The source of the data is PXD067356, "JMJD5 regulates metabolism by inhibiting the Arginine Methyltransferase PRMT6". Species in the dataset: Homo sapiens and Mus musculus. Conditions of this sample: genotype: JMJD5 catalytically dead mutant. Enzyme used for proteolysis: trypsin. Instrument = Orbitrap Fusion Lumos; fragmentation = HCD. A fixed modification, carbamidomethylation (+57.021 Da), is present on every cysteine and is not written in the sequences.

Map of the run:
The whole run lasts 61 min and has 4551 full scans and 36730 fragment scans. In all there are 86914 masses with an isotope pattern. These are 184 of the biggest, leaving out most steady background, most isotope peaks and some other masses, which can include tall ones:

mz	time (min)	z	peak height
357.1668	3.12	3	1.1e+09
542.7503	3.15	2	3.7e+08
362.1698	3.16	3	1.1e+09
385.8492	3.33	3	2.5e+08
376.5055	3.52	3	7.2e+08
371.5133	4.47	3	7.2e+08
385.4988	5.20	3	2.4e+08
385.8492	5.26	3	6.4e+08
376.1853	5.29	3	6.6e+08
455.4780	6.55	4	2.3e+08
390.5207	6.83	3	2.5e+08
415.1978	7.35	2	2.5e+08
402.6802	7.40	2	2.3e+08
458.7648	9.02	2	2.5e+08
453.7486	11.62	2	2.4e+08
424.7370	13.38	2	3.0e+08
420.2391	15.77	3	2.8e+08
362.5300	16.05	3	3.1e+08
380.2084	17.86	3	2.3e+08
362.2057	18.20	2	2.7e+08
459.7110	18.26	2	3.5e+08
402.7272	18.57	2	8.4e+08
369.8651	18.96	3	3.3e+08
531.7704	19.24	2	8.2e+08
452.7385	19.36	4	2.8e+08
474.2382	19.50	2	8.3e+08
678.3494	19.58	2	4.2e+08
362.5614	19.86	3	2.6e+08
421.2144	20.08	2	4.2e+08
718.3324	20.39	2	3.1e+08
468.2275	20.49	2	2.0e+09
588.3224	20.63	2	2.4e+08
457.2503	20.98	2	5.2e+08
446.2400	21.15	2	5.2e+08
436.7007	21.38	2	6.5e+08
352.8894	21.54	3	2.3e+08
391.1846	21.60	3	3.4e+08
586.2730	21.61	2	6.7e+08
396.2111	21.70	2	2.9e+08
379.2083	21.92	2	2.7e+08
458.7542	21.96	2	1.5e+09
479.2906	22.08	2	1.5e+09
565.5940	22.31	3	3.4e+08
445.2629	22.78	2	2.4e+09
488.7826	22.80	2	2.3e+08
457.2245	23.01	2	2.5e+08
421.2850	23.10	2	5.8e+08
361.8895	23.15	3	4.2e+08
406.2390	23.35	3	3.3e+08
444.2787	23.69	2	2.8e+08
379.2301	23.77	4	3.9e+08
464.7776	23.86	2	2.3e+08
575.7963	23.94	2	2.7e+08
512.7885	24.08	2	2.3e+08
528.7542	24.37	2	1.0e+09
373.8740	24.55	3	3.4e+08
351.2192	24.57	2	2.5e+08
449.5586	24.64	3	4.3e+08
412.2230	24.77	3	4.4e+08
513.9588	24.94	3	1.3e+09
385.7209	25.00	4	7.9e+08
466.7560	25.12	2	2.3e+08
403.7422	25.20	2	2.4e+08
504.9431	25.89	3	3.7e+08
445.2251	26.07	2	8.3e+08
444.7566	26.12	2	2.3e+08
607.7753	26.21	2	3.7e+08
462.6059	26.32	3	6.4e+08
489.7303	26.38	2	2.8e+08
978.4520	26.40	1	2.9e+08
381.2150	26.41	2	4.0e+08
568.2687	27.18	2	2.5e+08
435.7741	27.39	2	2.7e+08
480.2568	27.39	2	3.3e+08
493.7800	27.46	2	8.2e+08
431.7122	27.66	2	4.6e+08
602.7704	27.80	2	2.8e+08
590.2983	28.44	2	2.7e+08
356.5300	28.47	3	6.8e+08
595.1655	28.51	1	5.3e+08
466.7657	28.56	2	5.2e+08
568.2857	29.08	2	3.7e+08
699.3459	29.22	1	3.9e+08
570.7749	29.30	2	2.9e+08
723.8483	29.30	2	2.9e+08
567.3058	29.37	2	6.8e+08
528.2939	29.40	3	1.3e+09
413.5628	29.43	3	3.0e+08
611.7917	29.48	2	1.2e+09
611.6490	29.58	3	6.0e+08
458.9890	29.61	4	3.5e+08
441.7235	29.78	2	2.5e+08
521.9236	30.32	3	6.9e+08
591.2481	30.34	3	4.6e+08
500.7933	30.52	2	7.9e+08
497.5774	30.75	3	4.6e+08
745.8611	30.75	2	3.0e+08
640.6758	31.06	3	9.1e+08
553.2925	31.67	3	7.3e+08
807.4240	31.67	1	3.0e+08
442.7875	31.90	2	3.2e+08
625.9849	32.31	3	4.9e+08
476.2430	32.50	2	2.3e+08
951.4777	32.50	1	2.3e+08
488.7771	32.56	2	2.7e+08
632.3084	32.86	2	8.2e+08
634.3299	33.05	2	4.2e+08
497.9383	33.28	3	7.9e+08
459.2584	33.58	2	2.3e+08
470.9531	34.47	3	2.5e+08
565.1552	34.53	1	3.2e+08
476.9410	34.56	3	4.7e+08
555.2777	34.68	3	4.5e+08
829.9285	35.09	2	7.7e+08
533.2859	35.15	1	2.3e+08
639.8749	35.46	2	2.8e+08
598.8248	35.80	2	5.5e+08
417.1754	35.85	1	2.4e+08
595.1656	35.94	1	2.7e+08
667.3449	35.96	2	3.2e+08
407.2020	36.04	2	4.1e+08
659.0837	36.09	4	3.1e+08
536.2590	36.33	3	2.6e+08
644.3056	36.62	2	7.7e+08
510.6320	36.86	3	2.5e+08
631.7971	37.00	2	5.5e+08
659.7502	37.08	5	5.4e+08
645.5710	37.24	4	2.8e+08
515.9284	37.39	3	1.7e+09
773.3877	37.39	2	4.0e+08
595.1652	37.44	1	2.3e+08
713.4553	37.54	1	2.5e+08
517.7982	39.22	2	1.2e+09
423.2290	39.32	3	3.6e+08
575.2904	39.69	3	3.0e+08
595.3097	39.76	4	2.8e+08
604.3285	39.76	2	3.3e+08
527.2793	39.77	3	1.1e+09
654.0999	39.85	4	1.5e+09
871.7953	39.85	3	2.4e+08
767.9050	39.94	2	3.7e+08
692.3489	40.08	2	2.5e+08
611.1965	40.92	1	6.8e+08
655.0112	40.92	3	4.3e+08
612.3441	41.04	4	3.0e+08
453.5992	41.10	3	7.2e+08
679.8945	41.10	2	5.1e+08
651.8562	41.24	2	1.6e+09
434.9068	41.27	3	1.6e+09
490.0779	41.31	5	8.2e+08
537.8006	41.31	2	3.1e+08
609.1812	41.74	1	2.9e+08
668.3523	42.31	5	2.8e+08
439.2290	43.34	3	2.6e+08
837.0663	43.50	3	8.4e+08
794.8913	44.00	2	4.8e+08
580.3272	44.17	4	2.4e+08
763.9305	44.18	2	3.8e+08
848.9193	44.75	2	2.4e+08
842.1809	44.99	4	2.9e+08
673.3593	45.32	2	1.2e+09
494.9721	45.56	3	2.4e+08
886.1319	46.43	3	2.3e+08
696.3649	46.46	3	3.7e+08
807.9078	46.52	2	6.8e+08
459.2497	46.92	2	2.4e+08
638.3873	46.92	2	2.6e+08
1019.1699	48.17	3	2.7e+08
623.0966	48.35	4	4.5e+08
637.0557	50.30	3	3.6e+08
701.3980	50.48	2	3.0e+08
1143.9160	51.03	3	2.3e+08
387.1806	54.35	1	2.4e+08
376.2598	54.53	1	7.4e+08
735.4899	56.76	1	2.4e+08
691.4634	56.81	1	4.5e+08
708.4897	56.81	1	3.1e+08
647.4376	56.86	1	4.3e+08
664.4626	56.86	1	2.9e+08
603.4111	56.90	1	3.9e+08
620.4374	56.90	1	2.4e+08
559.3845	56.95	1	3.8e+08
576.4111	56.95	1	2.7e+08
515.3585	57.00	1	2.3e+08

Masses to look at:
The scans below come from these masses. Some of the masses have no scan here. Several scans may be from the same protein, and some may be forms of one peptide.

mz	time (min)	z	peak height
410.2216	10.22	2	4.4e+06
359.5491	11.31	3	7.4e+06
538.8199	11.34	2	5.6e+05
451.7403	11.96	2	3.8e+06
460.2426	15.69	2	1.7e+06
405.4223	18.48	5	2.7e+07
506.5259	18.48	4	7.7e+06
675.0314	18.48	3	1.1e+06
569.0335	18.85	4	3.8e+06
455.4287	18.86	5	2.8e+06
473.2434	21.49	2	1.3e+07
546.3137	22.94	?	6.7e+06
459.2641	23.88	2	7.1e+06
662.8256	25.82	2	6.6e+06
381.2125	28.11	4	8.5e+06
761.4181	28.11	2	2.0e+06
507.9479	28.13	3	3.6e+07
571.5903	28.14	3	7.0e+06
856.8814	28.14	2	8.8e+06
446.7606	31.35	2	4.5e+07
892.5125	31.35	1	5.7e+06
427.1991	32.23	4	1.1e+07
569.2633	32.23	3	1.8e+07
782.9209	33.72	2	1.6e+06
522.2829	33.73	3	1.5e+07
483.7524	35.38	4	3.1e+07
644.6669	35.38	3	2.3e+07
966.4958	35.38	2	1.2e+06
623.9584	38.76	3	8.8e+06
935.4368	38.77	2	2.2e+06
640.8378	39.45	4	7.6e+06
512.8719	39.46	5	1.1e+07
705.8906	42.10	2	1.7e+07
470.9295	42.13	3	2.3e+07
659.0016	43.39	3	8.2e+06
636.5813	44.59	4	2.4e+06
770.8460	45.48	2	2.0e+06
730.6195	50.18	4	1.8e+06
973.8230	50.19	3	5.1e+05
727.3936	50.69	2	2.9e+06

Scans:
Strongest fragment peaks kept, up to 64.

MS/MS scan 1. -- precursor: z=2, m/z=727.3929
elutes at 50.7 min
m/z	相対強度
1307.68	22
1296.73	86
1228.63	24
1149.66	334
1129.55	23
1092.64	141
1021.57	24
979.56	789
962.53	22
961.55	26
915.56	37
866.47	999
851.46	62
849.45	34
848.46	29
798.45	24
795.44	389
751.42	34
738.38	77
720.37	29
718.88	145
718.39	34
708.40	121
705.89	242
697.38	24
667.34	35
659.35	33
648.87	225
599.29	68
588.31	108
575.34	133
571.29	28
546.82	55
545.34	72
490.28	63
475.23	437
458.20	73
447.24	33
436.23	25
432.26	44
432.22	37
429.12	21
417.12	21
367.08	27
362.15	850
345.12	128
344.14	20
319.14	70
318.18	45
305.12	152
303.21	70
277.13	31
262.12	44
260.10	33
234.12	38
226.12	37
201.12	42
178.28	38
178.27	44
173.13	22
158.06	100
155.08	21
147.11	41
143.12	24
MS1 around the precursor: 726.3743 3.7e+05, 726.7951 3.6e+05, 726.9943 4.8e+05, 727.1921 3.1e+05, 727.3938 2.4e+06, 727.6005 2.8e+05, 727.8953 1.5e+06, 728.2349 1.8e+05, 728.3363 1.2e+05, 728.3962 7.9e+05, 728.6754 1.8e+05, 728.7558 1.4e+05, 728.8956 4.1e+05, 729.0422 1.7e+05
Peptide candidates:
- (carb)-NFGLIASYLERK [probable]
Source protein: Nuclear receptor corepressor 1 (NCOR1, O75376)
Peaks accounted for: 147.11 is y1; 158.06 is b1; 277.13 is a2; 303.21 is y2; 305.12 is b2; 318.18 is internal FGL; 344.14 is b3-H2O; 345.12 is b3-NH3; 362.15 is b3; 432.26 is y3; 447.24 is a4; 458.20 is b4-NH3; 475.23 is b4; 490.28 is y8++; 545.34 is y4; 546.82 is y9++; 571.29 is b5-NH3; 575.34 is y10++; 588.31 is b5; 648.87 is y11++; 659.35 is b6; 708.40 is y5; 718.39 is precursor-H2O++; 718.88 is precursor-NH3++; 795.44 is y6; 848.46 is y7-H2O; 849.45 is y7-NH3; 866.47 is y7; 961.55 is y8-H2O; 962.53 is y8-NH3; 979.56 is y8; 1092.64 is y9; 1149.66 is y10; 1296.73 is y11; 1307.68 is b11

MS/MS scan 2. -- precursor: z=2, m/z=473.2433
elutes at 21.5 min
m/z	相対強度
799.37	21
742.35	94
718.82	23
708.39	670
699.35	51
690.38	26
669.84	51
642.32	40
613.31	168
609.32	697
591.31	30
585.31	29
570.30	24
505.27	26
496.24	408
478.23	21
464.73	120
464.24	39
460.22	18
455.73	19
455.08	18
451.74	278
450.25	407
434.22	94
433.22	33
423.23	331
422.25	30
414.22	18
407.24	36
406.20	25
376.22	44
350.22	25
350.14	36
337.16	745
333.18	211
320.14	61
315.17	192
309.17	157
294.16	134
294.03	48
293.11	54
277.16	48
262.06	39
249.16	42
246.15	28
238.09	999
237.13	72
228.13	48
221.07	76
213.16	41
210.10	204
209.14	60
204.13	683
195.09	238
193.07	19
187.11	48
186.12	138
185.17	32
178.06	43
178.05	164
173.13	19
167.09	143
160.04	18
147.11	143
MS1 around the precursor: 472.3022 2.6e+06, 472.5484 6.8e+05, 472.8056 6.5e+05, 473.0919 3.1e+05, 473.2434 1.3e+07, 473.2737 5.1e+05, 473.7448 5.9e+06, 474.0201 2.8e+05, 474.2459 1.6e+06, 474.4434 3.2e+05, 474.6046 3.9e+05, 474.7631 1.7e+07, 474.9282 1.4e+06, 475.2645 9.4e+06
Peptide candidates:
- (carb)-GHVIYEGK [probable]
Source protein: Nuclear receptor corepressor 1 (NCOR1, O75376) (or a close relative)
Peaks accounted for: 147.11 is y1; 185.17 is internal VI-CO; 186.12 is y2-H2O; 187.11 is y2-NH3; 204.13 is y2; 209.14 is internal HV-CO; 210.10 is a2; 213.16 is internal VI; 237.13 is internal HV; 238.09 is b2; 249.16 is internal IY-CO; 277.16 is internal IY; 293.11 is internal YE; 309.17 is a3; 315.17 is y3-H2O; 333.18 is y3; 337.16 is b3; 350.14 is internal YEG; 350.22 is internal HVI; 376.22 is internal VIY; 406.20 is internal IYE; 414.22 is y7-H2O++; 422.25 is a4; 423.23 is y7++; 450.25 is b4; 464.24 is precursor-H2O++; 464.73 is precursor-NH3++; 478.23 is y4-H2O; 496.24 is y4; 505.27 is internal VIYE; 585.31 is a5; 591.31 is y5-H2O; 609.32 is y5; 613.31 is b5; 690.38 is y6-H2O; 708.39 is y6; 742.35 is b6; 799.37 is b7

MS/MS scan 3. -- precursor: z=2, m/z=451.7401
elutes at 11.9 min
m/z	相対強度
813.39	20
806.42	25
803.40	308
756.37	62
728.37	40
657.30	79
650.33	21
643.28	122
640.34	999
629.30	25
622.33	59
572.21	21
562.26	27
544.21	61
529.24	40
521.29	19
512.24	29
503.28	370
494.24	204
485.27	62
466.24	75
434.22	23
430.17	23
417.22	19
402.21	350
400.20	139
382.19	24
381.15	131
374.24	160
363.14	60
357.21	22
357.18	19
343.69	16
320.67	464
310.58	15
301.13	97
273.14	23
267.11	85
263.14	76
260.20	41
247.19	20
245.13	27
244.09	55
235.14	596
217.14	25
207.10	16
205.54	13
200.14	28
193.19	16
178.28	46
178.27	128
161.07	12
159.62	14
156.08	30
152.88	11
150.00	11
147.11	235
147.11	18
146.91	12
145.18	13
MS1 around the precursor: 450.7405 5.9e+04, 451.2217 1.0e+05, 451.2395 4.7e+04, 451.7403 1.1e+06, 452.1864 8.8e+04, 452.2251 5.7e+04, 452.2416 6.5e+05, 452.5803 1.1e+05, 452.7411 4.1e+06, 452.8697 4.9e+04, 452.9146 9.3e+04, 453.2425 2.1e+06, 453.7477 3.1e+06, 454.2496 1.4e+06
Peptide candidates:
- VYHENIK [confident]
Source protein: Nuclear receptor corepressor 1 (NCOR1, O75376)
Peaks accounted for: 147.11 is y1; 235.14 is a2; 244.09 is internal EN; 245.13 is b2-H2O; 260.20 is y2; 263.14 is b2; 267.11 is internal HE; 273.14 is internal YH-CO; 301.13 is internal YH; 320.67 is y5++; 357.18 is internal ENI; 357.21 is y3-NH3; 363.14 is internal HEN-H2O; 374.24 is y3; 381.15 is internal HEN; 382.19 is b3-H2O; 400.20 is b3; 402.21 is y6++; 430.17 is internal YHE; 485.27 is y4-H2O; 494.24 is internal HENI; 503.28 is y4; 529.24 is b4; 544.21 is internal YHEN; 622.33 is y5-H2O; 640.34 is y5; 643.28 is b5; 728.37 is a6; 756.37 is b6; 803.40 is y6

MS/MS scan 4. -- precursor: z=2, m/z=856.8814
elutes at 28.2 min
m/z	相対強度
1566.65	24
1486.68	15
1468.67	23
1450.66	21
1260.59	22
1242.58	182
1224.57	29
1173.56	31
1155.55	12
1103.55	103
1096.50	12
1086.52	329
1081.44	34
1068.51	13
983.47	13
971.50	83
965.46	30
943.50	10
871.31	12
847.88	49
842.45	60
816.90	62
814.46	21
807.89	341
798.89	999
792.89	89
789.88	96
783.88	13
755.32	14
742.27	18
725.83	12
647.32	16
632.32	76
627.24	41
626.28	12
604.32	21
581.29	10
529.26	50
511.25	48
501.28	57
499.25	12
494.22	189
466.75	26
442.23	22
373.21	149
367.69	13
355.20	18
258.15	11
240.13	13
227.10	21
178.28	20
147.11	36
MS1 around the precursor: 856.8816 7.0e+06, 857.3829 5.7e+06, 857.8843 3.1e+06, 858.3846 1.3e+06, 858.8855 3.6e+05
Peptide candidates:
- GSISRMPIEDSS(ph)PEK [confident]
Source protein: Nuclear receptor corepressor 1 (NCOR1, O75376)
Peaks accounted for: 147.11 is y1; 227.10 is internal PE; 240.13 is b3-H2O; 258.15 is b3; 355.20 is y3-H2O; 373.21 is y3; 442.23 is y4-H3PO4; 501.28 is b5; 529.26 is y5-H3PO4; 604.32 is a6; 627.24 is y5; 632.32 is b6; 742.27 is y6; 807.89 is precursor-H3PO4++; 814.46 is a8; 842.45 is b8; 847.88 is precursor-H2O++; 871.31 is y7; 943.50 is a9; 971.50 is b9; 983.47 is y9-H3PO4; 1068.51 is b10-H2O; 1081.44 is y9; 1086.52 is b10; 1155.55 is b11-H2O; 1173.56 is b11; 1242.58 is b12-H3PO4; 1468.67 is b14-H3PO4; 1566.65 is b14

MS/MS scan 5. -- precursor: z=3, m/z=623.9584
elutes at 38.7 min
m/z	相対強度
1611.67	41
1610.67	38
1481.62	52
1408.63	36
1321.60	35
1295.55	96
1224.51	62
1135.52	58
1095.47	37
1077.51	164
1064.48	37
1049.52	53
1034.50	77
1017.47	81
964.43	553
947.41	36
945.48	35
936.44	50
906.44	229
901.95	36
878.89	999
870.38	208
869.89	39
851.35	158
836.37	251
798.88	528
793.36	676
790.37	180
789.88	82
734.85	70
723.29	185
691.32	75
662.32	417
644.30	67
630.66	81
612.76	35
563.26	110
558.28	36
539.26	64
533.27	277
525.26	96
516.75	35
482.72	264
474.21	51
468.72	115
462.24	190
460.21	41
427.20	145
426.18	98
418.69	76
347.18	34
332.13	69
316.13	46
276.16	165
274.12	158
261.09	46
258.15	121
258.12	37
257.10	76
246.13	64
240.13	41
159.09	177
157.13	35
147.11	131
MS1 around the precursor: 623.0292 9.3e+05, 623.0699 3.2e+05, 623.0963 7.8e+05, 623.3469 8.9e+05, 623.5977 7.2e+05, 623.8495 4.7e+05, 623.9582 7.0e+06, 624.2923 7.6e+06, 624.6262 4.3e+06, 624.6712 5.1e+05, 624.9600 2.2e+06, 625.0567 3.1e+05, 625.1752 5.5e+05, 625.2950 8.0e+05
Peptide candidates:
- ICQRYDQLMEAWEK [confident]
Source protein: Nuclear receptor corepressor 1 (NCOR1, O75376)
Peaks accounted for: 147.11 is y1; 159.09 is W immonium; 246.13 is a2; 258.12 is internal AW; 258.15 is y2-H2O; 261.09 is internal ME; 274.12 is b2; 276.16 is y2; 316.13 is internal WE; 332.13 is internal MEA; 418.69 is b6++; 462.24 is y3; 474.21 is b7-NH3++; 482.72 is b7++; 533.27 is y4; 539.26 is b8++; 558.28 is b4; 563.26 is internal QRYD; 644.30 is y5-H2O; 662.32 is y5; 734.85 is y11++; 789.88 is y12-H2O++; 790.37 is y12-NH3++; 793.36 is y6; 798.88 is y12++; 836.37 is b6; 869.89 is y13-H2O++; 870.38 is y13-NH3++; 878.89 is y13++; 906.44 is y7; 936.44 is a7; 947.41 is b7-NH3; 964.43 is b7; 1017.47 is y8-NH3; 1034.50 is y8; 1049.52 is a8; 1077.51 is b8; 1408.63 is b11

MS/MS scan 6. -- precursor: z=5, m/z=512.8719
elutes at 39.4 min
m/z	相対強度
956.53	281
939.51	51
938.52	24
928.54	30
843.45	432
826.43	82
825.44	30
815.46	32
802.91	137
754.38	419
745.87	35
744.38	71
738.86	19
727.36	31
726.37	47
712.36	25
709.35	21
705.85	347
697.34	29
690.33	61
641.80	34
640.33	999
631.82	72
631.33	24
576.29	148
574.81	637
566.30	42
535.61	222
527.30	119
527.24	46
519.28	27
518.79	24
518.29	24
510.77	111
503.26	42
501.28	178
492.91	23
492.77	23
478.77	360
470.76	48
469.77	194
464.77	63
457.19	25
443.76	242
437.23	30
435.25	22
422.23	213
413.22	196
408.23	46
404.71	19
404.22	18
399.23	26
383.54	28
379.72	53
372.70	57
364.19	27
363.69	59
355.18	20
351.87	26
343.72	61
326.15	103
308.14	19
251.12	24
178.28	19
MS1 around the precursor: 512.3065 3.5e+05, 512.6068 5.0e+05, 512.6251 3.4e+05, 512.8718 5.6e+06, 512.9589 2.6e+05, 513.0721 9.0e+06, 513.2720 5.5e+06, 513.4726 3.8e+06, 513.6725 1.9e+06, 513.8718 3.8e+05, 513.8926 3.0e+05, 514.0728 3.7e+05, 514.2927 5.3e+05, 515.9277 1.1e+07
Peptide candidates:
- QMRQLSVIPPMMFDAEQRRVK [confident]
Source protein: Nuclear receptor corepressor 1 (NCOR1, O75376)
Peaks accounted for: 326.15 is internal PPM; 343.72 is y5++; 363.69 is b6-H2O++; 372.70 is b6++; 383.54 is y9+++; 413.22 is b7-H2O++; 422.23 is b7++; 435.25 is y7-NH3++; 443.76 is y7++; 457.19 is internal PPMM; 469.77 is b8-H2O++; 478.77 is b8++; 492.77 is y8-NH3++; 501.28 is y8++; 503.26 is y12+++; 518.29 is b9-H2O++; 518.79 is b9-NH3++; 527.24 is b4-NH3; 527.30 is b9++; 535.61 is y13+++; 566.30 is y9-NH3++; 574.81 is y9++; 631.33 is y10-H2O++; 631.82 is y10-NH3++; 640.33 is y10++; 697.34 is y11-NH3++; 705.85 is y11++; 726.37 is b6-H2O; 727.36 is b6-NH3; 744.38 is b6; 745.87 is y12-NH3++; 754.38 is y12++; 802.91 is y13++; 815.46 is a7; 825.44 is b7-H2O; 826.43 is b7-NH3; 843.45 is b7; 928.54 is a8; 938.52 is b8-H2O; 939.51 is b8-NH3; 956.53 is b8

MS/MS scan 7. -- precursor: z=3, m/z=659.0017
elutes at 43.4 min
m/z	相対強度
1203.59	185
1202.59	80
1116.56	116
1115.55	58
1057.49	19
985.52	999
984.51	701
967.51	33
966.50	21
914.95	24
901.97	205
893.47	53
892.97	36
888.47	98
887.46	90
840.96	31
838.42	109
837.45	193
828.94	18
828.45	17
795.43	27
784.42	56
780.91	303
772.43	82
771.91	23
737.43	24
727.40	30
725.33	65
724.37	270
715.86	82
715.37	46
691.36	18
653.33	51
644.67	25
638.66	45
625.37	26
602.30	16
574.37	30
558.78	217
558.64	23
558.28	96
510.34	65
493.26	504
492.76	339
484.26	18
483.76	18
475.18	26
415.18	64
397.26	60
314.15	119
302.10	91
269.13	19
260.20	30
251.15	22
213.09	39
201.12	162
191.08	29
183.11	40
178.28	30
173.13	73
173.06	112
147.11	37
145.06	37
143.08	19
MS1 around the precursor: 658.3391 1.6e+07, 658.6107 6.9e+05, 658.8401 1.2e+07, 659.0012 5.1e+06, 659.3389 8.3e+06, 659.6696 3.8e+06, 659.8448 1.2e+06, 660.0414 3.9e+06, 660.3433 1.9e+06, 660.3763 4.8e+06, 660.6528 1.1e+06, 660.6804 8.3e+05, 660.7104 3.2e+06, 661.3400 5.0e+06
Peptide candidates:
- (carb)-EELIQSMDRVDREIAK [possible]
Source protein: Nuclear receptor corepressor 1 (NCOR1, O75376), if the peptide is right
Peaks accounted for: 145.06 is a1; 147.11 is y1; 173.06 is b1; 201.12 is y2-NH3; 302.10 is b2; 415.18 is b3; 558.64 is y14+++; 653.33 is precursor-NH3+++; 715.37 is y12-H2O++; 715.86 is y12-NH3++; 724.37 is y12++; 771.91 is y13-H2O++; 780.91 is y13++; 828.45 is y14-H2O++; 828.94 is y14-NH3++; 837.45 is y14++; 892.97 is y15-H2O++; 893.47 is y15-NH3++; 901.97 is y15++; 914.95 is b15++

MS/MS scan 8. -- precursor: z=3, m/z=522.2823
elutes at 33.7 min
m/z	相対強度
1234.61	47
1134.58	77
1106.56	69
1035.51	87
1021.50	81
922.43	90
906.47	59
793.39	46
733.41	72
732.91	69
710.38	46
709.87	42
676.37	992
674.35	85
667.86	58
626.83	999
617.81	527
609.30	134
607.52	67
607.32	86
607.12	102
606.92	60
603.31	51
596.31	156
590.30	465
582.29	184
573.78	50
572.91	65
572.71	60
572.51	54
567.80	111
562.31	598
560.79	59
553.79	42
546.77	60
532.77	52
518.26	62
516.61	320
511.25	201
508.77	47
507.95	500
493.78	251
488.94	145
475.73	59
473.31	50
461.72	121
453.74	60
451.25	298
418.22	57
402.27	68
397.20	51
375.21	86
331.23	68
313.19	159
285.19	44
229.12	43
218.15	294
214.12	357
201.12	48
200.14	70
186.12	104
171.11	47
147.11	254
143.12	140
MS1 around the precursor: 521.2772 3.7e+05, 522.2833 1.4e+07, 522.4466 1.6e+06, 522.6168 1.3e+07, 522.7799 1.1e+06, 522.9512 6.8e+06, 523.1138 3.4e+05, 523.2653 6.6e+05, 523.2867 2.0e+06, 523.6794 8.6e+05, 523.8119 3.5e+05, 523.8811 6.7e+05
Peptide candidates:
- (carb)-GLVEHGRNWAAIAK [probable]
Source protein: Nuclear receptor corepressor 1 (NCOR1, O75376)
Peaks accounted for: 147.11 is y1; 186.12 is a2; 200.14 is y2-H2O; 201.12 is y2-NH3; 214.12 is b2; 218.15 is y2; 229.12 is internal VE; 285.19 is a3; 313.19 is b3; 331.23 is y3; 402.27 is y4; 418.22 is y11+++; 451.25 is y12+++; 453.74 is b8++; 473.31 is y5; 488.94 is y13+++; 493.78 is y9++; 516.61 is precursor-NH3+++; 546.77 is b9++; 562.31 is y10++; 573.78 is b10-NH3++; 582.29 is b10++; 609.30 is b11-NH3++; 617.81 is b11++; 626.83 is y11++; 667.86 is y12-NH3++; 674.35 is b12++; 676.37 is y12++; 709.87 is b13++; 732.91 is y13++; 733.41 is y13++ 13C; 1234.61 is b11

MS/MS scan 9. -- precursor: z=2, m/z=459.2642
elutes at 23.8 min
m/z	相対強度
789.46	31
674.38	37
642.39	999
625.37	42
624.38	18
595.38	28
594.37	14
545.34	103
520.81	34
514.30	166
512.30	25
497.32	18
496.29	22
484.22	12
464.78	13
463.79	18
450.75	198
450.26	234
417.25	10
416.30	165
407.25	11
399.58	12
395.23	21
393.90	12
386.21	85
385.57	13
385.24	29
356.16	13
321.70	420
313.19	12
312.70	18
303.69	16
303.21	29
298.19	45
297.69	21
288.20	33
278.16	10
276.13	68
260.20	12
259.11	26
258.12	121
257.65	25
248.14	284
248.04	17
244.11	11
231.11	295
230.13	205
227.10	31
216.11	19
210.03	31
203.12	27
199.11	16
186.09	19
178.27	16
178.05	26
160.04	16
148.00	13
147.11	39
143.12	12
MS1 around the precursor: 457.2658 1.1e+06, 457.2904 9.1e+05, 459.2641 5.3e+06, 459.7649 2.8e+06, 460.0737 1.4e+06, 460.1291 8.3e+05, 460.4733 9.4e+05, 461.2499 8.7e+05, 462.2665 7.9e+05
Peptide candidates:
- QFPEIRK [confident]
Source protein: Nuclear receptor corepressor 1 (NCOR1, O75376) (or a close relative)
Peaks accounted for: 147.11 is y1; 199.11 is internal PE-CO; 227.10 is internal PE; 248.14 is a2; 258.12 is b2-H2O; 259.11 is b2-NH3; 276.13 is b2; 303.21 is y2; 312.70 is y5-H2O++; 313.19 is y5-NH3++; 321.70 is y5++; 356.16 is b3-NH3; 386.21 is b6++; 395.23 is y6++; 416.30 is y3; 450.26 is precursor-H2O++; 450.75 is precursor-NH3++; 484.22 is b4-H2O; 496.29 is internal PEIR; 545.34 is y4; 624.38 is y5-H2O; 625.37 is y5-NH3; 642.39 is y5; 789.46 is y6

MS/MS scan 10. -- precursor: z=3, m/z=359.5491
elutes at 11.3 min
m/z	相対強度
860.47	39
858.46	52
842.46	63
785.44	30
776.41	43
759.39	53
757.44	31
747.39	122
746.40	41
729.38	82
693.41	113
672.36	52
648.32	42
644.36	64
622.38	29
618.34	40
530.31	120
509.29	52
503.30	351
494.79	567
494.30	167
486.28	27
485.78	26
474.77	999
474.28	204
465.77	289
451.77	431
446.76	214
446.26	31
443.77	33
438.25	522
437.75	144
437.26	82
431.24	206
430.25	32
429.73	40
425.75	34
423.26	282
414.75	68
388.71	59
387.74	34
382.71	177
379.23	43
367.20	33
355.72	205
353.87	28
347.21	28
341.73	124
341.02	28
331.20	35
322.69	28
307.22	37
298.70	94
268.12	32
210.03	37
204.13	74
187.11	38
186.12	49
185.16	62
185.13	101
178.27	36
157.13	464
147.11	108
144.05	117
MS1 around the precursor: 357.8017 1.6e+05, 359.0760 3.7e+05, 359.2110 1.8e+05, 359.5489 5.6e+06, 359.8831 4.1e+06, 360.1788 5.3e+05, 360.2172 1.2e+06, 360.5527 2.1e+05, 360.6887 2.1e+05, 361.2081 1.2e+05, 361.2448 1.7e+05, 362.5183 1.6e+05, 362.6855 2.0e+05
Peptide candidates:
- ALVRRNYGK [confident]
Source protein: Nuclear receptor corepressor 1 (NCOR1, O75376)
Peaks accounted for: 147.11 is y1; 157.13 is a2; 185.13 is b2; 186.12 is y2-H2O; 187.11 is y2-NH3; 204.13 is y2; 298.70 is b5++; 347.21 is b6-NH3++; 353.87 is precursor-NH3+++; 355.72 is b6++; 367.20 is y3; 388.71 is y6-NH3++; 437.26 is b7++; 438.25 is y7-NH3++; 446.76 is y7++; 465.77 is b8++; 494.79 is y8-NH3++; 503.30 is y8++; 693.41 is b6-NH3; 776.41 is y6-NH3

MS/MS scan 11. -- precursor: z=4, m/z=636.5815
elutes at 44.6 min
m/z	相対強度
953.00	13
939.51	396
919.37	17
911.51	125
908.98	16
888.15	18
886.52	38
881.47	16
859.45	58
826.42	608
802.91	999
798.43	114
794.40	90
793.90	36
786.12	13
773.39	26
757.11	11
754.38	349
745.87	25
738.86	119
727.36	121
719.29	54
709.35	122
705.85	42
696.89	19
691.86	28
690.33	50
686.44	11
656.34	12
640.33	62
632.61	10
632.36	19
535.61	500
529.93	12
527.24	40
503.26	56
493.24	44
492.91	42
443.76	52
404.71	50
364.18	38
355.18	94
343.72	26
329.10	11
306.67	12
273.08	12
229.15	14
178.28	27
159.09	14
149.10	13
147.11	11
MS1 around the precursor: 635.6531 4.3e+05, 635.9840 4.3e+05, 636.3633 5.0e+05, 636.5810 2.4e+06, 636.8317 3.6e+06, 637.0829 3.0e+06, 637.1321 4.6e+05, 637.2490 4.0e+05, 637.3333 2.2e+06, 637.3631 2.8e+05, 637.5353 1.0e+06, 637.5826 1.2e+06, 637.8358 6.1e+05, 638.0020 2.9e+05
Compared with scan 6, this peptide measures about 17.03 Da lighter. The peaks in common include scan 6's y5++, y7++, y11++, y12++, y12+++, y13++ and y13+++. Moved by the same mass, divided by the ion's charge: scan 6's b6 to 727.36, b6++ to 364.18, b7 to 826.42, b8 to 939.51.
Peptide candidates:
- (pyro)-QMRQLSVIPPMMFDAEQRRVK [confident]
Source protein: Nuclear receptor corepressor 1 (NCOR1, O75376)
Peaks accounted for: 147.11 is y1; 229.15 is y2-NH3; 343.72 is y5++; 355.18 is b6-H2O++; 364.18 is b6++; 404.71 is b7-H2O++; 443.76 is y7++; 503.26 is y12+++; 527.24 is b4; 535.61 is y13+++; 640.33 is b5; 686.44 is y5; 705.85 is y11++; 709.35 is b6-H2O; 719.29 is internal PPMMFD; 727.36 is b6; 745.87 is y12-NH3++; 754.38 is y12++; 793.90 is y13-H2O++; 794.40 is y13-NH3++; 798.43 is a7; 802.91 is y13++; 826.42 is b7; 859.45 is y14++; 886.52 is y7; 908.98 is y15++; 911.51 is a8; 939.51 is b8

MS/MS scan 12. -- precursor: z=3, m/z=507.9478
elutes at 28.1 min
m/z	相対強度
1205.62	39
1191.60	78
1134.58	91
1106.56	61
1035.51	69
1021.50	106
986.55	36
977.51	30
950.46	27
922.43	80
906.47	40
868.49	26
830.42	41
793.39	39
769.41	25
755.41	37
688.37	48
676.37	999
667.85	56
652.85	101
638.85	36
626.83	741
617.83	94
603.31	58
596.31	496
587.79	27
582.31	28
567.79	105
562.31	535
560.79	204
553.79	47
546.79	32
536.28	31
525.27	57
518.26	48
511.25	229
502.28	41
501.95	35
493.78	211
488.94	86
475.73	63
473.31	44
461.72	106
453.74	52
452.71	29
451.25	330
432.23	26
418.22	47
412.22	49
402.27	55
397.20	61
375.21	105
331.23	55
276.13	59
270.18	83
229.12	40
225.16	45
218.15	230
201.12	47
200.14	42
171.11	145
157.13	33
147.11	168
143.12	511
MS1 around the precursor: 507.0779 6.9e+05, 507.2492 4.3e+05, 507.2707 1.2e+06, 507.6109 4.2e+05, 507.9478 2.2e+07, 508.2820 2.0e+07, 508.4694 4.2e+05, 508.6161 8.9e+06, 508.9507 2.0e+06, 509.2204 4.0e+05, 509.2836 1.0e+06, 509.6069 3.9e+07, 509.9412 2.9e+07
Relative to scan 8, this peptide measures about 43.00 Da lighter. The peaks in common include scan 8's y5, y9++, y10++, y11++, y11+++, y12++, y12+++ and y13+++. Moved by the same mass, divided by the ion's charge: that scan's b2 to 171.11, b3 to 270.18, b8++ to 432.23, b9++ to 525.27, b10++ to 560.79.
Peptide candidates:
- GLVEHGRNWAAIAK [confident]
Source protein: Nuclear receptor corepressor 1 (NCOR1, O75376)
Peaks accounted for: 143.12 is a2; 147.11 is y1; 171.11 is b2; 200.14 is y2-H2O; 201.12 is y2-NH3; 218.15 is y2; 229.12 is internal VE; 270.18 is b3; 331.23 is y3; 375.21 is b7++; 402.27 is y4; 418.22 is y11+++; 432.23 is b8++; 451.25 is y12+++; 473.31 is y5; 488.94 is y13+++; 493.78 is y9++; 501.95 is precursor-H2O+++; 502.28 is precursor-NH3+++; 525.27 is b9++; 536.28 is b5; 553.79 is y10-NH3++; 560.79 is b10++; 562.31 is y10++; 587.79 is b11-NH3++; 596.31 is b11++; 617.83 is y11-H2O++; 626.83 is y11++; 652.85 is b12++; 667.85 is y12-NH3++; 676.37 is y12++; 688.37 is b13++; 986.55 is y9; 1191.60 is b11

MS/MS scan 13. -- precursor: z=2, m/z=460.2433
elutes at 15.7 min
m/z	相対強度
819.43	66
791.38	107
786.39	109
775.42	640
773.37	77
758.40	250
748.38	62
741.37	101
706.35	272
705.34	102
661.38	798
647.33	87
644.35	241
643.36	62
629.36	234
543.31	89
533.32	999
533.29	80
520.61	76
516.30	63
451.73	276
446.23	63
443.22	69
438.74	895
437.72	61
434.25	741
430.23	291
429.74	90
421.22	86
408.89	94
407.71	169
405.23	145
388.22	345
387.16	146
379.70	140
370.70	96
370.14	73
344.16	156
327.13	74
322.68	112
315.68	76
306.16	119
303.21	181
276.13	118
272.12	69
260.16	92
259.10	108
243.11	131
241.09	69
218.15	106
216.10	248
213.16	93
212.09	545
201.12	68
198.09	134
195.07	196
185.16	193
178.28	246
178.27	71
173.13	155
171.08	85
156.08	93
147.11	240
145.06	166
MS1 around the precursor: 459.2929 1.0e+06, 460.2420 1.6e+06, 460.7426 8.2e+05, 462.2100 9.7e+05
Peptide candidates:
- (carb)-TNQVMRK [probable]
Source protein: Nuclear receptor corepressor 1 (NCOR1, O75376)
Peaks accounted for: 145.06 is b1; 147.11 is y1; 241.09 is b2-H2O; 243.11 is internal NQ; 259.10 is b2; 303.21 is y2; 322.68 is y5-NH3++; 370.14 is b3-NH3; 379.70 is y6-NH3++; 387.16 is b3; 388.22 is y6++; 434.25 is y3; 451.73 is precursor-NH3++; 516.30 is y4-NH3; 533.32 is y4; 644.35 is y5-NH3; 661.38 is y5; 758.40 is y6-NH3; 773.37 is b6; 775.42 is y6

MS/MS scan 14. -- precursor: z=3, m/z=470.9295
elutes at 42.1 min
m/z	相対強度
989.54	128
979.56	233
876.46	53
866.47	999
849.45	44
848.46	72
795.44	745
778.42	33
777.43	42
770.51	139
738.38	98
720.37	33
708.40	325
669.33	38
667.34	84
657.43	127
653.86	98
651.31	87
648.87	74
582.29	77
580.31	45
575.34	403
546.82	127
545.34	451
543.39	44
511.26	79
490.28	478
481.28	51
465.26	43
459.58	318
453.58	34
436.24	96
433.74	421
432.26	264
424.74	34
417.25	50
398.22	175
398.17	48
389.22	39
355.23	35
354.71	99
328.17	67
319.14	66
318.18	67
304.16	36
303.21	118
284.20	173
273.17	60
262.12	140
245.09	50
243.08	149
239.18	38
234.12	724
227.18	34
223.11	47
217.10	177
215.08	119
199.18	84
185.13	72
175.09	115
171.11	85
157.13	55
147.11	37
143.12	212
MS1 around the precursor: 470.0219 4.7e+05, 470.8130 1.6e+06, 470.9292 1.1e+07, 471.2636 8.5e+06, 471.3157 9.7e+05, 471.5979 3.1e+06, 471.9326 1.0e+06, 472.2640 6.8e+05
Compared with scan 1, this peptide measures about 43.00 Da lighter. The peaks in common include scan 1's y5, y6, y7, y8, y8++, y9++, y10++ and y11++. Shifted by that mass: that scan's b2 to 262.12, b3 to 319.14.
Peptide candidates:
- NFGLIASYLERK [confident]
Source protein: Nuclear receptor corepressor 1 (NCOR1, O75376)
Peaks accounted for: 143.12 is internal GL-CO; 147.11 is y1; 157.13 is internal IA-CO; 171.11 is internal GL; 185.13 is internal IA; 199.18 is internal LI-CO; 227.18 is internal LI; 234.12 is a2; 245.09 is b2-NH3; 262.12 is b2; 273.17 is y4++; 284.20 is internal GLI; 303.21 is y2; 318.18 is internal FGL; 319.14 is b3; 354.71 is y5++; 355.23 is internal GLIA; 389.22 is y6-H2O++; 398.22 is y6++; 424.74 is y7-H2O++; 432.26 is y3; 433.74 is y7++; 465.26 is precursor-NH3+++; 481.28 is y8-H2O++; 490.28 is y8++; 545.34 is y4; 546.82 is y9++; 575.34 is y10++; 648.87 is y11++; 708.40 is y5; 777.43 is y6-H2O; 778.42 is y6-NH3; 795.44 is y6; 848.46 is y7-H2O; 849.45 is y7-NH3; 866.47 is y7; 979.56 is y8

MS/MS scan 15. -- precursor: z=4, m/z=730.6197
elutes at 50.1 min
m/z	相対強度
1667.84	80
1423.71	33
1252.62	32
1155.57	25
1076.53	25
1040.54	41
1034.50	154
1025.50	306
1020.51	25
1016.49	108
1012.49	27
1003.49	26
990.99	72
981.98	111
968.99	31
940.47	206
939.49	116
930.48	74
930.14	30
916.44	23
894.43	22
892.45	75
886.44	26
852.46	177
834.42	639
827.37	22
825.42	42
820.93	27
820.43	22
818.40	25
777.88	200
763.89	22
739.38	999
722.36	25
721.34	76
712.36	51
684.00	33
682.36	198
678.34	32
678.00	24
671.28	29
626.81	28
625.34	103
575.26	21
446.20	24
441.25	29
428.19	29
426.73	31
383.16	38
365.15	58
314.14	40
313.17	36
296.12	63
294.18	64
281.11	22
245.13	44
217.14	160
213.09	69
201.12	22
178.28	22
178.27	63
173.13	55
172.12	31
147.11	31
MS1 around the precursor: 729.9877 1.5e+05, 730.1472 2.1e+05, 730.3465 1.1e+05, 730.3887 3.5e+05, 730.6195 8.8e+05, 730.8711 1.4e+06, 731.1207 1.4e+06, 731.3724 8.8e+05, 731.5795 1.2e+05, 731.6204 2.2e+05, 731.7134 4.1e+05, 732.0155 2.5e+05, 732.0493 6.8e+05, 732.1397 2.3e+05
Peptide candidates:
- MLSDSHGVETIRDILPDTSLGGPSFFK [confident]
Source protein: Pleckstrin homology domain-containing family M member 1 (PLEKHM1, Q9Y4G2)
Peaks accounted for: 147.11 is y1; 173.13 is internal LS-CO; 201.12 is internal LS; 213.09 is internal PD; 217.14 is a2; 245.13 is b2; 294.18 is y2; 296.12 is internal PDT-H2O; 313.17 is y5++; 314.14 is internal PDT; 426.73 is y8++; 441.25 is y3; 625.34 is y5; 626.81 is y12++; 671.28 is b6; 682.36 is y6; 721.34 is b13++; 739.38 is y7; 777.88 is b14++; 825.42 is b15-H2O++; 827.37 is b8; 834.42 is b15++; 852.46 is y8; 892.45 is y25+++; 930.14 is y26+++; 930.48 is y26+++ 13C; 939.49 is y9; 940.47 is b17++; 981.98 is b18-H2O++; 990.99 is b18++; 1025.50 is b19-H2O++; 1034.50 is b19++; 1040.54 is y10; 1155.57 is y11; 1252.62 is y12; 1667.84 is b15

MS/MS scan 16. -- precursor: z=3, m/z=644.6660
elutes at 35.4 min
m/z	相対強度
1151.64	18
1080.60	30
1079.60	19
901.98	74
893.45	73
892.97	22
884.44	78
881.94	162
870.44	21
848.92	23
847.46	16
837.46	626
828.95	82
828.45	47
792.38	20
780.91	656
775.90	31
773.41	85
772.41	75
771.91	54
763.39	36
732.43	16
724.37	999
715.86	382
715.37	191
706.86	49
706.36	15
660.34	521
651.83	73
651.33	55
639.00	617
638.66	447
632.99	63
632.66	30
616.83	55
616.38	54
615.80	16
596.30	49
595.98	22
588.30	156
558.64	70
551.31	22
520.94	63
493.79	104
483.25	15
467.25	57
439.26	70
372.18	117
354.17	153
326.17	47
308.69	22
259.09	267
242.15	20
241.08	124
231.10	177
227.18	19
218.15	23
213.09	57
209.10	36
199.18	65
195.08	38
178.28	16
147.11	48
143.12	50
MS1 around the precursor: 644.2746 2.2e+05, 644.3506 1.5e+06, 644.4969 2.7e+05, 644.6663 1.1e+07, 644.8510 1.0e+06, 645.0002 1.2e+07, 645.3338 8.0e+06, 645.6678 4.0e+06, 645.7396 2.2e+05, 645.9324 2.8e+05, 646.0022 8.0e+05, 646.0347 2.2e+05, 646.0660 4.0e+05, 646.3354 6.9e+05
Peptide candidates:
- EELIQSMDRVDREIAK [confident]
Source protein: Nuclear receptor corepressor 1 (NCOR1, O75376)
Peaks accounted for: 147.11 is y1; 199.18 is internal LI-CO; 218.15 is y2; 227.18 is internal LI; 231.10 is a2; 241.08 is b2-H2O; 242.15 is internal IQ; 259.09 is b2; 308.69 is y5++; 354.17 is b3-H2O; 372.18 is b3; 467.25 is b4-H2O; 493.79 is y8++; 520.94 is y13+++; 551.31 is y9++; 558.64 is y14+++; 596.30 is b5-NH3; 616.38 is y5; 616.83 is y10++; 638.66 is precursor-H2O+++; 639.00 is precursor-NH3+++; 651.33 is y11-H2O++; 651.83 is y11-NH3++; 660.34 is y11++; 715.37 is y12-H2O++; 715.86 is y12-NH3++; 724.37 is y12++; 771.91 is y13-H2O++; 772.41 is y13-NH3++; 780.91 is y13++; 792.38 is b13-H2O++; 828.45 is y14-H2O++; 828.95 is y14-NH3++; 837.46 is y14++; 848.92 is b14-H2O++; 884.44 is b15-H2O++; 892.97 is y15-H2O++; 893.45 is b15++; 901.98 is y15++

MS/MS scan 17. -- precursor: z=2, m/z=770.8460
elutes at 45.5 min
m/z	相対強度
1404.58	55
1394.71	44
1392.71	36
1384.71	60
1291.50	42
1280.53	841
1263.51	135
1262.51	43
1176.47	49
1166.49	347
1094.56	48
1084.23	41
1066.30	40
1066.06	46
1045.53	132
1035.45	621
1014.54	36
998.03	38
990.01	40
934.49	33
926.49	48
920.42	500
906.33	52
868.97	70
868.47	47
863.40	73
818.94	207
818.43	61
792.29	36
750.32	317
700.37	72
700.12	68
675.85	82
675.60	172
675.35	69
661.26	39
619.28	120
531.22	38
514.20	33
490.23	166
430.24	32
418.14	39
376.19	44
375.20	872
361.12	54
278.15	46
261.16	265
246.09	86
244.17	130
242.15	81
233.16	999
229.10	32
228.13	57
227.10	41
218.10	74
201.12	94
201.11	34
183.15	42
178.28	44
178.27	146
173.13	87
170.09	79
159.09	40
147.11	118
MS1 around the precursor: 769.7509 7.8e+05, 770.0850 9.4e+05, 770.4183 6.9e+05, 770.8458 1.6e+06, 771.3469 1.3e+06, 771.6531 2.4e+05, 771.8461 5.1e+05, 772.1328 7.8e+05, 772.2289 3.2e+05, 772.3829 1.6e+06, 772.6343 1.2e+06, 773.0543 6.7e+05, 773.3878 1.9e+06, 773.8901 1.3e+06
Peptide candidates:
- FINMN(deam)GLMEDPMK [confident]
Source protein: Nuclear receptor corepressor 1 (NCOR1, O75376)
Peaks accounted for: 147.11 is y1; 201.11 is internal PM-CO; 218.10 is internal NM-CO; 228.13 is internal IN; 229.10 is internal PM; 233.16 is a2; 246.09 is internal NM; 261.16 is b2; 278.15 is y2; 361.12 is internal NMN(deam); 375.20 is b3; 418.14 is internal NMN(deam)G; 490.23 is y4; 619.28 is y5; 750.32 is y6; 863.40 is y7; 920.42 is y8; 1035.45 is y9; 1166.49 is b10; 1262.51 is y11-H2O; 1263.51 is y11-NH3; 1280.53 is y11

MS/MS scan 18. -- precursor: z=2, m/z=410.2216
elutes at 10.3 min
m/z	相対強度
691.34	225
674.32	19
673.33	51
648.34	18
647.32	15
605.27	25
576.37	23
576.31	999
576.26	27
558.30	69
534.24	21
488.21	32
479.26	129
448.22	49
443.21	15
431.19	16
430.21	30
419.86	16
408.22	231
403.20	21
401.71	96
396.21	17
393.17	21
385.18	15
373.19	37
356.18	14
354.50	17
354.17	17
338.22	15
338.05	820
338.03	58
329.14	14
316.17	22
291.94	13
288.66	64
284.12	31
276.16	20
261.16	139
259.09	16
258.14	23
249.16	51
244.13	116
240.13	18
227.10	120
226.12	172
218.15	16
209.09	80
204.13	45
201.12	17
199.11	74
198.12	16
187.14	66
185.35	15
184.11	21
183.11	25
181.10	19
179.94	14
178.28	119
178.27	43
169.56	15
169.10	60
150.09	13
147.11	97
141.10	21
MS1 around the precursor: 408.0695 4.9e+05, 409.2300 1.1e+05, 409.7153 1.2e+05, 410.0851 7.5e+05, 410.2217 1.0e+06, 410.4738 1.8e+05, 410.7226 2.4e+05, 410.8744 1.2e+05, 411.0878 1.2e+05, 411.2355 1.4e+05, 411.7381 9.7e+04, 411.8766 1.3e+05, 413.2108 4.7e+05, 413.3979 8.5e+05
Peptide candidates:
- KDPAFGGK [confident]
Source protein: Nuclear receptor corepressor 1 (NCOR1, O75376)
Peaks accounted for: 141.10 is internal PA-CO; 147.11 is y1; 169.10 is internal PA; 204.13 is y2; 226.12 is b2-H2O; 227.10 is b2-NH3; 240.13 is y5++; 244.13 is b2; 261.16 is y3; 284.12 is internal DPA; 288.66 is y6++; 316.17 is internal PAF; 373.19 is internal PAFG; 401.71 is precursor-NH3++; 408.22 is y4; 430.21 is internal PAFGG; 431.19 is internal DPAF; 479.26 is y5; 576.31 is y6; 673.33 is b7; 674.32 is y7-NH3; 691.34 is y7

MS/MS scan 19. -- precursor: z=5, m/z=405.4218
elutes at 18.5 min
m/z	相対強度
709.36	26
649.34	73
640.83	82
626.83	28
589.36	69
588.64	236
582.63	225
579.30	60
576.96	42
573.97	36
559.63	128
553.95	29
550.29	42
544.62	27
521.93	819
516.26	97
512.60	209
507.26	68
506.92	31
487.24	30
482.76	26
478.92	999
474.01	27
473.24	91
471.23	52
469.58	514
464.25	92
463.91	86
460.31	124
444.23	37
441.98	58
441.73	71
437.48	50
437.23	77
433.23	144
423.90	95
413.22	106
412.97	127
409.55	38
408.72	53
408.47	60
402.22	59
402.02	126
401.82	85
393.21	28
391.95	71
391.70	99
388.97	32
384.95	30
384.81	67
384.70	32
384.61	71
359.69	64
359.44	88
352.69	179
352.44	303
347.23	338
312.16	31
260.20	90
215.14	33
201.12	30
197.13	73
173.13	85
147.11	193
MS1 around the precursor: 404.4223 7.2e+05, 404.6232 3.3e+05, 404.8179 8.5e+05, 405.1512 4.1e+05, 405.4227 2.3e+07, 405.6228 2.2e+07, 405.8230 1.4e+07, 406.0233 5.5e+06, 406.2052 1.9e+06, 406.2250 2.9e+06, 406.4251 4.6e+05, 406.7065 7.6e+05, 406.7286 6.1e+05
Peptide candidates:
- NAREGTRSPRTAHEISLK [confident]
Source protein: Nuclear receptor corepressor 1 (NCOR1, O75376)
Peaks accounted for: 147.11 is y1; 173.13 is internal IS-CO; 201.12 is internal IS; 260.20 is y2; 347.23 is y3; 393.21 is b7++; 401.82 is precursor-H2O^5; 402.02 is precursor-NH3^5; 402.22 is precursor-NH3^5 13C; 409.55 is b11+++; 433.23 is b12+++; 460.31 is y4; 471.23 is b4; 478.92 is b13+++; 521.93 is b14+++; 559.63 is b15+++; 588.64 is b16+++; 589.36 is y5; 640.83 is b12-NH3++; 649.34 is b12++; 709.36 is b13-NH3++

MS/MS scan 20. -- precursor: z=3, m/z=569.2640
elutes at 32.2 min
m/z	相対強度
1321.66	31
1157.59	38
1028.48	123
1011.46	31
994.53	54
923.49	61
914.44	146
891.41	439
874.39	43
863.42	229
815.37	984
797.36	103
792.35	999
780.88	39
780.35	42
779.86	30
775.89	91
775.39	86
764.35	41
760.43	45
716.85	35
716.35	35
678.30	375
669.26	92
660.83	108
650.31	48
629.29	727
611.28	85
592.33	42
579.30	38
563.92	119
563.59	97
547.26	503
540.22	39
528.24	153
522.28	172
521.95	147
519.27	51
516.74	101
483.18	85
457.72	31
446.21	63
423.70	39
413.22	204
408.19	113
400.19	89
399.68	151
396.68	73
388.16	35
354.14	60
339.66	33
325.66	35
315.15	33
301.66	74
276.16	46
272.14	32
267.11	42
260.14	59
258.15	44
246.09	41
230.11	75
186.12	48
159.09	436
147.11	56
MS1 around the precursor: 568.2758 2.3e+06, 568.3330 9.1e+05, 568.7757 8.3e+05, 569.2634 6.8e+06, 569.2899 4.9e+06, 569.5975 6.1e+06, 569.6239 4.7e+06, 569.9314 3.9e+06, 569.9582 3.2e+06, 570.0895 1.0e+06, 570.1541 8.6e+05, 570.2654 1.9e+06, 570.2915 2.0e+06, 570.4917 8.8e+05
Peptide candidates:
- DRQFMNVWTDHEK [confident]
Source protein: Nuclear receptor corepressor 1 (NCOR1, O75376)
Peaks accounted for: 147.11 is y1; 159.09 is W immonium; 246.09 is internal MN; 258.15 is y2-H2O; 267.11 is internal HE; 272.14 is b2; 276.16 is y2; 315.15 is y5++; 339.66 is b5++; 354.14 is internal TDH; 388.16 is b6-NH3++; 396.68 is b6++; 399.68 is y6-NH3++; 400.19 is b3; 408.19 is y6++; 413.22 is y3; 446.21 is b7++; 457.72 is y7++; 483.18 is internal TDHE; 519.27 is a4; 528.24 is y4; 540.22 is internal WTDH; 547.26 is b4; 563.59 is precursor-NH3+++; 563.92 is precursor-NH3+++ 13C; 611.28 is y5-H2O; 629.29 is y5; 650.31 is a5; 678.30 is b5; 764.35 is a6; 792.35 is b6; 797.36 is y6-H2O; 815.37 is y6; 863.42 is a7; 874.39 is b7-NH3; 891.41 is b7; 914.44 is y7; 1011.46 is y8-NH3; 1028.48 is y8
Probable co-eluting peptide: GVTQYYAYVTERQK (3+), giving 760.43 is y6; 923.49 is y7; 994.53 is y8; 1157.59 is y9

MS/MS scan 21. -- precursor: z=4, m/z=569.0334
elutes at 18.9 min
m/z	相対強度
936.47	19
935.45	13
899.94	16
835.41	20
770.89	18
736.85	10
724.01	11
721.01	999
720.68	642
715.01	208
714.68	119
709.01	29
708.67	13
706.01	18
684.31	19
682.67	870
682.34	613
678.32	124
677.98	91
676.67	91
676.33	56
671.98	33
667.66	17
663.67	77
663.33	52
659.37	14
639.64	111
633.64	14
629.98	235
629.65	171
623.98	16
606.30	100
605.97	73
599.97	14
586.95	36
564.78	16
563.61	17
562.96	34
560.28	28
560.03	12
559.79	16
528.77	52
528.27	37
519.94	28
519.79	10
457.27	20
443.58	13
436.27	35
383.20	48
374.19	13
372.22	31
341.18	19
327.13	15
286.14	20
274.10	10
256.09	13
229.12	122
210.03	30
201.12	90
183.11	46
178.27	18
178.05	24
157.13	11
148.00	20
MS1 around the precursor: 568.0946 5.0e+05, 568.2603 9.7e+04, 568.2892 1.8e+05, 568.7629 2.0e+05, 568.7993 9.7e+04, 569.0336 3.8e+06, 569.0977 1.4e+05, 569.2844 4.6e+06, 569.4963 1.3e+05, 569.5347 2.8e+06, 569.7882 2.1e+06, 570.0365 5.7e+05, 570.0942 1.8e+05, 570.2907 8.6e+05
Peptide candidates:
- IDGTAEETEEREQATPRGRK [probable]
Source protein: Nuclear receptor corepressor 1 (NCOR1, O75376)
Peaks accounted for: 201.12 is a2; 229.12 is b2; 256.09 is internal DGT-H2O; 274.10 is internal DGT; 286.14 is b3; 457.27 is y8++; 519.94 is y13+++; 562.96 is y14+++; 564.78 is precursor-NH3++++; 605.97 is y15+++; 606.30 is y15+++ 13C; 629.65 is y16+++; 629.98 is y16+++ 13C; 663.33 is y17+++; 663.67 is y17+++ 13C; 682.34 is y18+++; 682.67 is y18+++ 13C; 720.68 is y19+++; 721.01 is y19+++ 13C; 770.89 is y13-NH3++; 835.41 is y14-NH3++; 899.94 is y15-NH3++; 935.45 is y16-NH3++

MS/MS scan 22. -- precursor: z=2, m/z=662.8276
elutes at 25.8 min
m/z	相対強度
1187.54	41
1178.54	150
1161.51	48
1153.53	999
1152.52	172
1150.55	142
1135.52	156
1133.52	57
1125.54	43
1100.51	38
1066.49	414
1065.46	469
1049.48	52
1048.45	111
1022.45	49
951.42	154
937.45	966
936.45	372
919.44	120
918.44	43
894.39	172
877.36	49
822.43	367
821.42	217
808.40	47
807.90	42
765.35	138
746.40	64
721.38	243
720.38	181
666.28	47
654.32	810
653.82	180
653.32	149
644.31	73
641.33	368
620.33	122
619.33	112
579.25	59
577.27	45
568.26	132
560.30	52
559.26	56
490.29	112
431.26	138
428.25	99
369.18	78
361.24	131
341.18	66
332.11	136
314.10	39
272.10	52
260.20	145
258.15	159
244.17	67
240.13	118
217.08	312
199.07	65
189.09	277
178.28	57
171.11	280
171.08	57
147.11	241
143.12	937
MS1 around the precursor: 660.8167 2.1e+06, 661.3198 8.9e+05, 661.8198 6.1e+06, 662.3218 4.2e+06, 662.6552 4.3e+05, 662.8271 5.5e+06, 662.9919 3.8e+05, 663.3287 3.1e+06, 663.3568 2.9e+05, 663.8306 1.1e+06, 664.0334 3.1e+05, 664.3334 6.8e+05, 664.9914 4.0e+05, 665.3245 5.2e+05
Peptide candidates:
- (carb)-RSYESVEGNIK [possible]
Source protein: Nuclear receptor corepressor 1 (NCOR1, O75376), if the peptide is right
Peaks accounted for: 147.11 is y1; 260.20 is y2; 431.26 is y4; 560.30 is y5; 579.25 is b4; 653.82 is precursor-H2O++; 654.32 is precursor-NH3++; 666.28 is b5; 746.40 is y7; 765.35 is b6; 877.36 is b7-NH3; 894.39 is b7; 951.42 is b8; 1065.46 is b9; 1125.54 is y10; 1150.55 is a10; 1161.51 is b10-NH3; 1178.54 is b10

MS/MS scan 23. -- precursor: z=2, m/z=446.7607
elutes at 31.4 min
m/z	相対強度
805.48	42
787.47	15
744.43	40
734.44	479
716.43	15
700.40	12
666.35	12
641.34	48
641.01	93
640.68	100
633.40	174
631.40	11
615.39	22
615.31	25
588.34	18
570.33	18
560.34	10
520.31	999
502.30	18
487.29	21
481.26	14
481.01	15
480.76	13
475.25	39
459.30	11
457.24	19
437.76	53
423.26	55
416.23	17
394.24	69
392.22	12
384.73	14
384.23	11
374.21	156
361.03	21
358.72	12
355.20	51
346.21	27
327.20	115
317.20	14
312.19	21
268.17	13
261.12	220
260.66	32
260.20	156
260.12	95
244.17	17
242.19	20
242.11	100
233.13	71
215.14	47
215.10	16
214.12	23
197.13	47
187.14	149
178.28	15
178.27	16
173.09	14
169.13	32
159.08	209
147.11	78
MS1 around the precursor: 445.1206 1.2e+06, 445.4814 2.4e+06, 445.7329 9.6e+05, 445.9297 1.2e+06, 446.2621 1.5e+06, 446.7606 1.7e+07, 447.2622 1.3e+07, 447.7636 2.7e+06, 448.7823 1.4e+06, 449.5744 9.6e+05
Peptide candidates:
- SATLPYIK [confident]
Source protein: Nuclear receptor corepressor 1 (NCOR1, O75376)
Peaks accounted for: 147.11 is y1; 159.08 is b2; 173.09 is internal AT; 187.14 is internal TL-CO; 197.13 is internal TL-H2O; 215.14 is internal TL; 233.13 is internal PY-CO; 242.11 is b3-H2O; 242.19 is y2-H2O; 260.12 is b3; 260.20 is y2; 260.66 is y4++; 261.12 is internal PY; 312.19 is internal TLP; 317.20 is y5++; 355.20 is b4-H2O; 358.72 is y6-H2O++; 374.21 is internal LPY; 394.24 is y7-H2O++; 423.26 is y3; 437.76 is precursor-H2O++; 475.25 is internal TLPY; 487.29 is internal LPYI; 502.30 is y4-H2O; 520.31 is y4; 615.31 is b6-H2O; 633.40 is y5; 716.43 is y6-H2O; 734.44 is y6; 787.47 is y7-H2O; 805.48 is y7

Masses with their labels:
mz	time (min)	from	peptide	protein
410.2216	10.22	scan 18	KDPAFGGK	NCOR1
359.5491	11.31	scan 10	ALVRRNYGK	NCOR1
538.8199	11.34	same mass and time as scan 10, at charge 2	ALVRRNYGK	NCOR1
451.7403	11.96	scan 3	VYHENIK	NCOR1
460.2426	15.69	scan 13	(carb)-TNQVMRK	NCOR1
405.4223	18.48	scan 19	NAREGTRSPRTAHEISLK	NCOR1
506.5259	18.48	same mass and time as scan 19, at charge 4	NAREGTRSPRTAHEISLK	NCOR1
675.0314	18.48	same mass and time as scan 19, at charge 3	NAREGTRSPRTAHEISLK	NCOR1
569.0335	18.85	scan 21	IDGTAEETEEREQATPRGRK	NCOR1
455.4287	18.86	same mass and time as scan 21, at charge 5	IDGTAEETEEREQATPRGRK	NCOR1
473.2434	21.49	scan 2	(carb)-GHVIYEGK	NCOR1 (or a close relative)
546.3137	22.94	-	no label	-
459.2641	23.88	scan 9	QFPEIRK	NCOR1 (or a close relative)
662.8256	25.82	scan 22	(carb)-RSYESVEGNIK (uncertain)	NCOR1, if the peptide is right
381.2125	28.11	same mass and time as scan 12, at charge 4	GLVEHGRNWAAIAK	NCOR1
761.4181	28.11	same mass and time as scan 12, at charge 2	GLVEHGRNWAAIAK	NCOR1
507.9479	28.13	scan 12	GLVEHGRNWAAIAK	NCOR1
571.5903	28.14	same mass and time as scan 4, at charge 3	GSISRMPIEDSS(ph)PEK	NCOR1
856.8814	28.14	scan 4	GSISRMPIEDSS(ph)PEK	NCOR1
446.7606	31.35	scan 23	SATLPYIK	NCOR1
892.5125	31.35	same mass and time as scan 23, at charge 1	SATLPYIK	NCOR1
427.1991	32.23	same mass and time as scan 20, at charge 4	DRQFMNVWTDHEK	NCOR1
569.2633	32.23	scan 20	DRQFMNVWTDHEK	NCOR1
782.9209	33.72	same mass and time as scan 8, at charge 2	(carb)-GLVEHGRNWAAIAK	NCOR1
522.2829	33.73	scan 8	(carb)-GLVEHGRNWAAIAK	NCOR1
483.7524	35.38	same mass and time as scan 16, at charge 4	EELIQSMDRVDREIAK	NCOR1
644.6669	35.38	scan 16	EELIQSMDRVDREIAK	NCOR1
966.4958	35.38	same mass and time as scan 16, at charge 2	EELIQSMDRVDREIAK	NCOR1
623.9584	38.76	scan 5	ICQRYDQLMEAWEK	NCOR1
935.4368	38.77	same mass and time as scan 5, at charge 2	ICQRYDQLMEAWEK	NCOR1
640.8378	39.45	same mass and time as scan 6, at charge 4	QMRQLSVIPPMMFDAEQRRVK	NCOR1
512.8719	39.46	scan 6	QMRQLSVIPPMMFDAEQRRVK	NCOR1
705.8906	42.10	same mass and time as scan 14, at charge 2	NFGLIASYLERK	NCOR1
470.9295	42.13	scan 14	NFGLIASYLERK	NCOR1
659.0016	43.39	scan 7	(carb)-EELIQSMDRVDREIAK (only a guess)	NCOR1, if the peptide is right
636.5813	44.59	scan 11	(pyro)-QMRQLSVIPPMMFDAEQRRVK	NCOR1
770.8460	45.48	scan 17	FINMN(deam)GLMEDPMK	NCOR1
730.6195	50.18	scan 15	MLSDSHGVETIRDILPDTSLGGPSFFK	PLEKHM1
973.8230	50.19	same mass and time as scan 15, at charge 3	MLSDSHGVETIRDILPDTSLGGPSFFK	PLEKHM1
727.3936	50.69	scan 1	(carb)-NFGLIASYLERK	NCOR1

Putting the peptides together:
- Scans 1, 2, 3, 4, 5, 6, 8, 9, 10, 11, 12, 13, 14, 16, 17, 18, 19, 20, 21 and 23: 17 peptides of Nuclear receptor corepressor 1 (NCOR1, O75376). These scans cover residues 145-152, 179-194, 274-287, 307-320, 345-351, 396-429, 433-445, 458-469, 489-497, 554-573, 639-652, 1099-1106, 1185-1199, 1208-1215 and 1227-1244 of its 2440 residues. 2 of the peptides could also come from a close relative. Scans 7 and 22 may belong here too.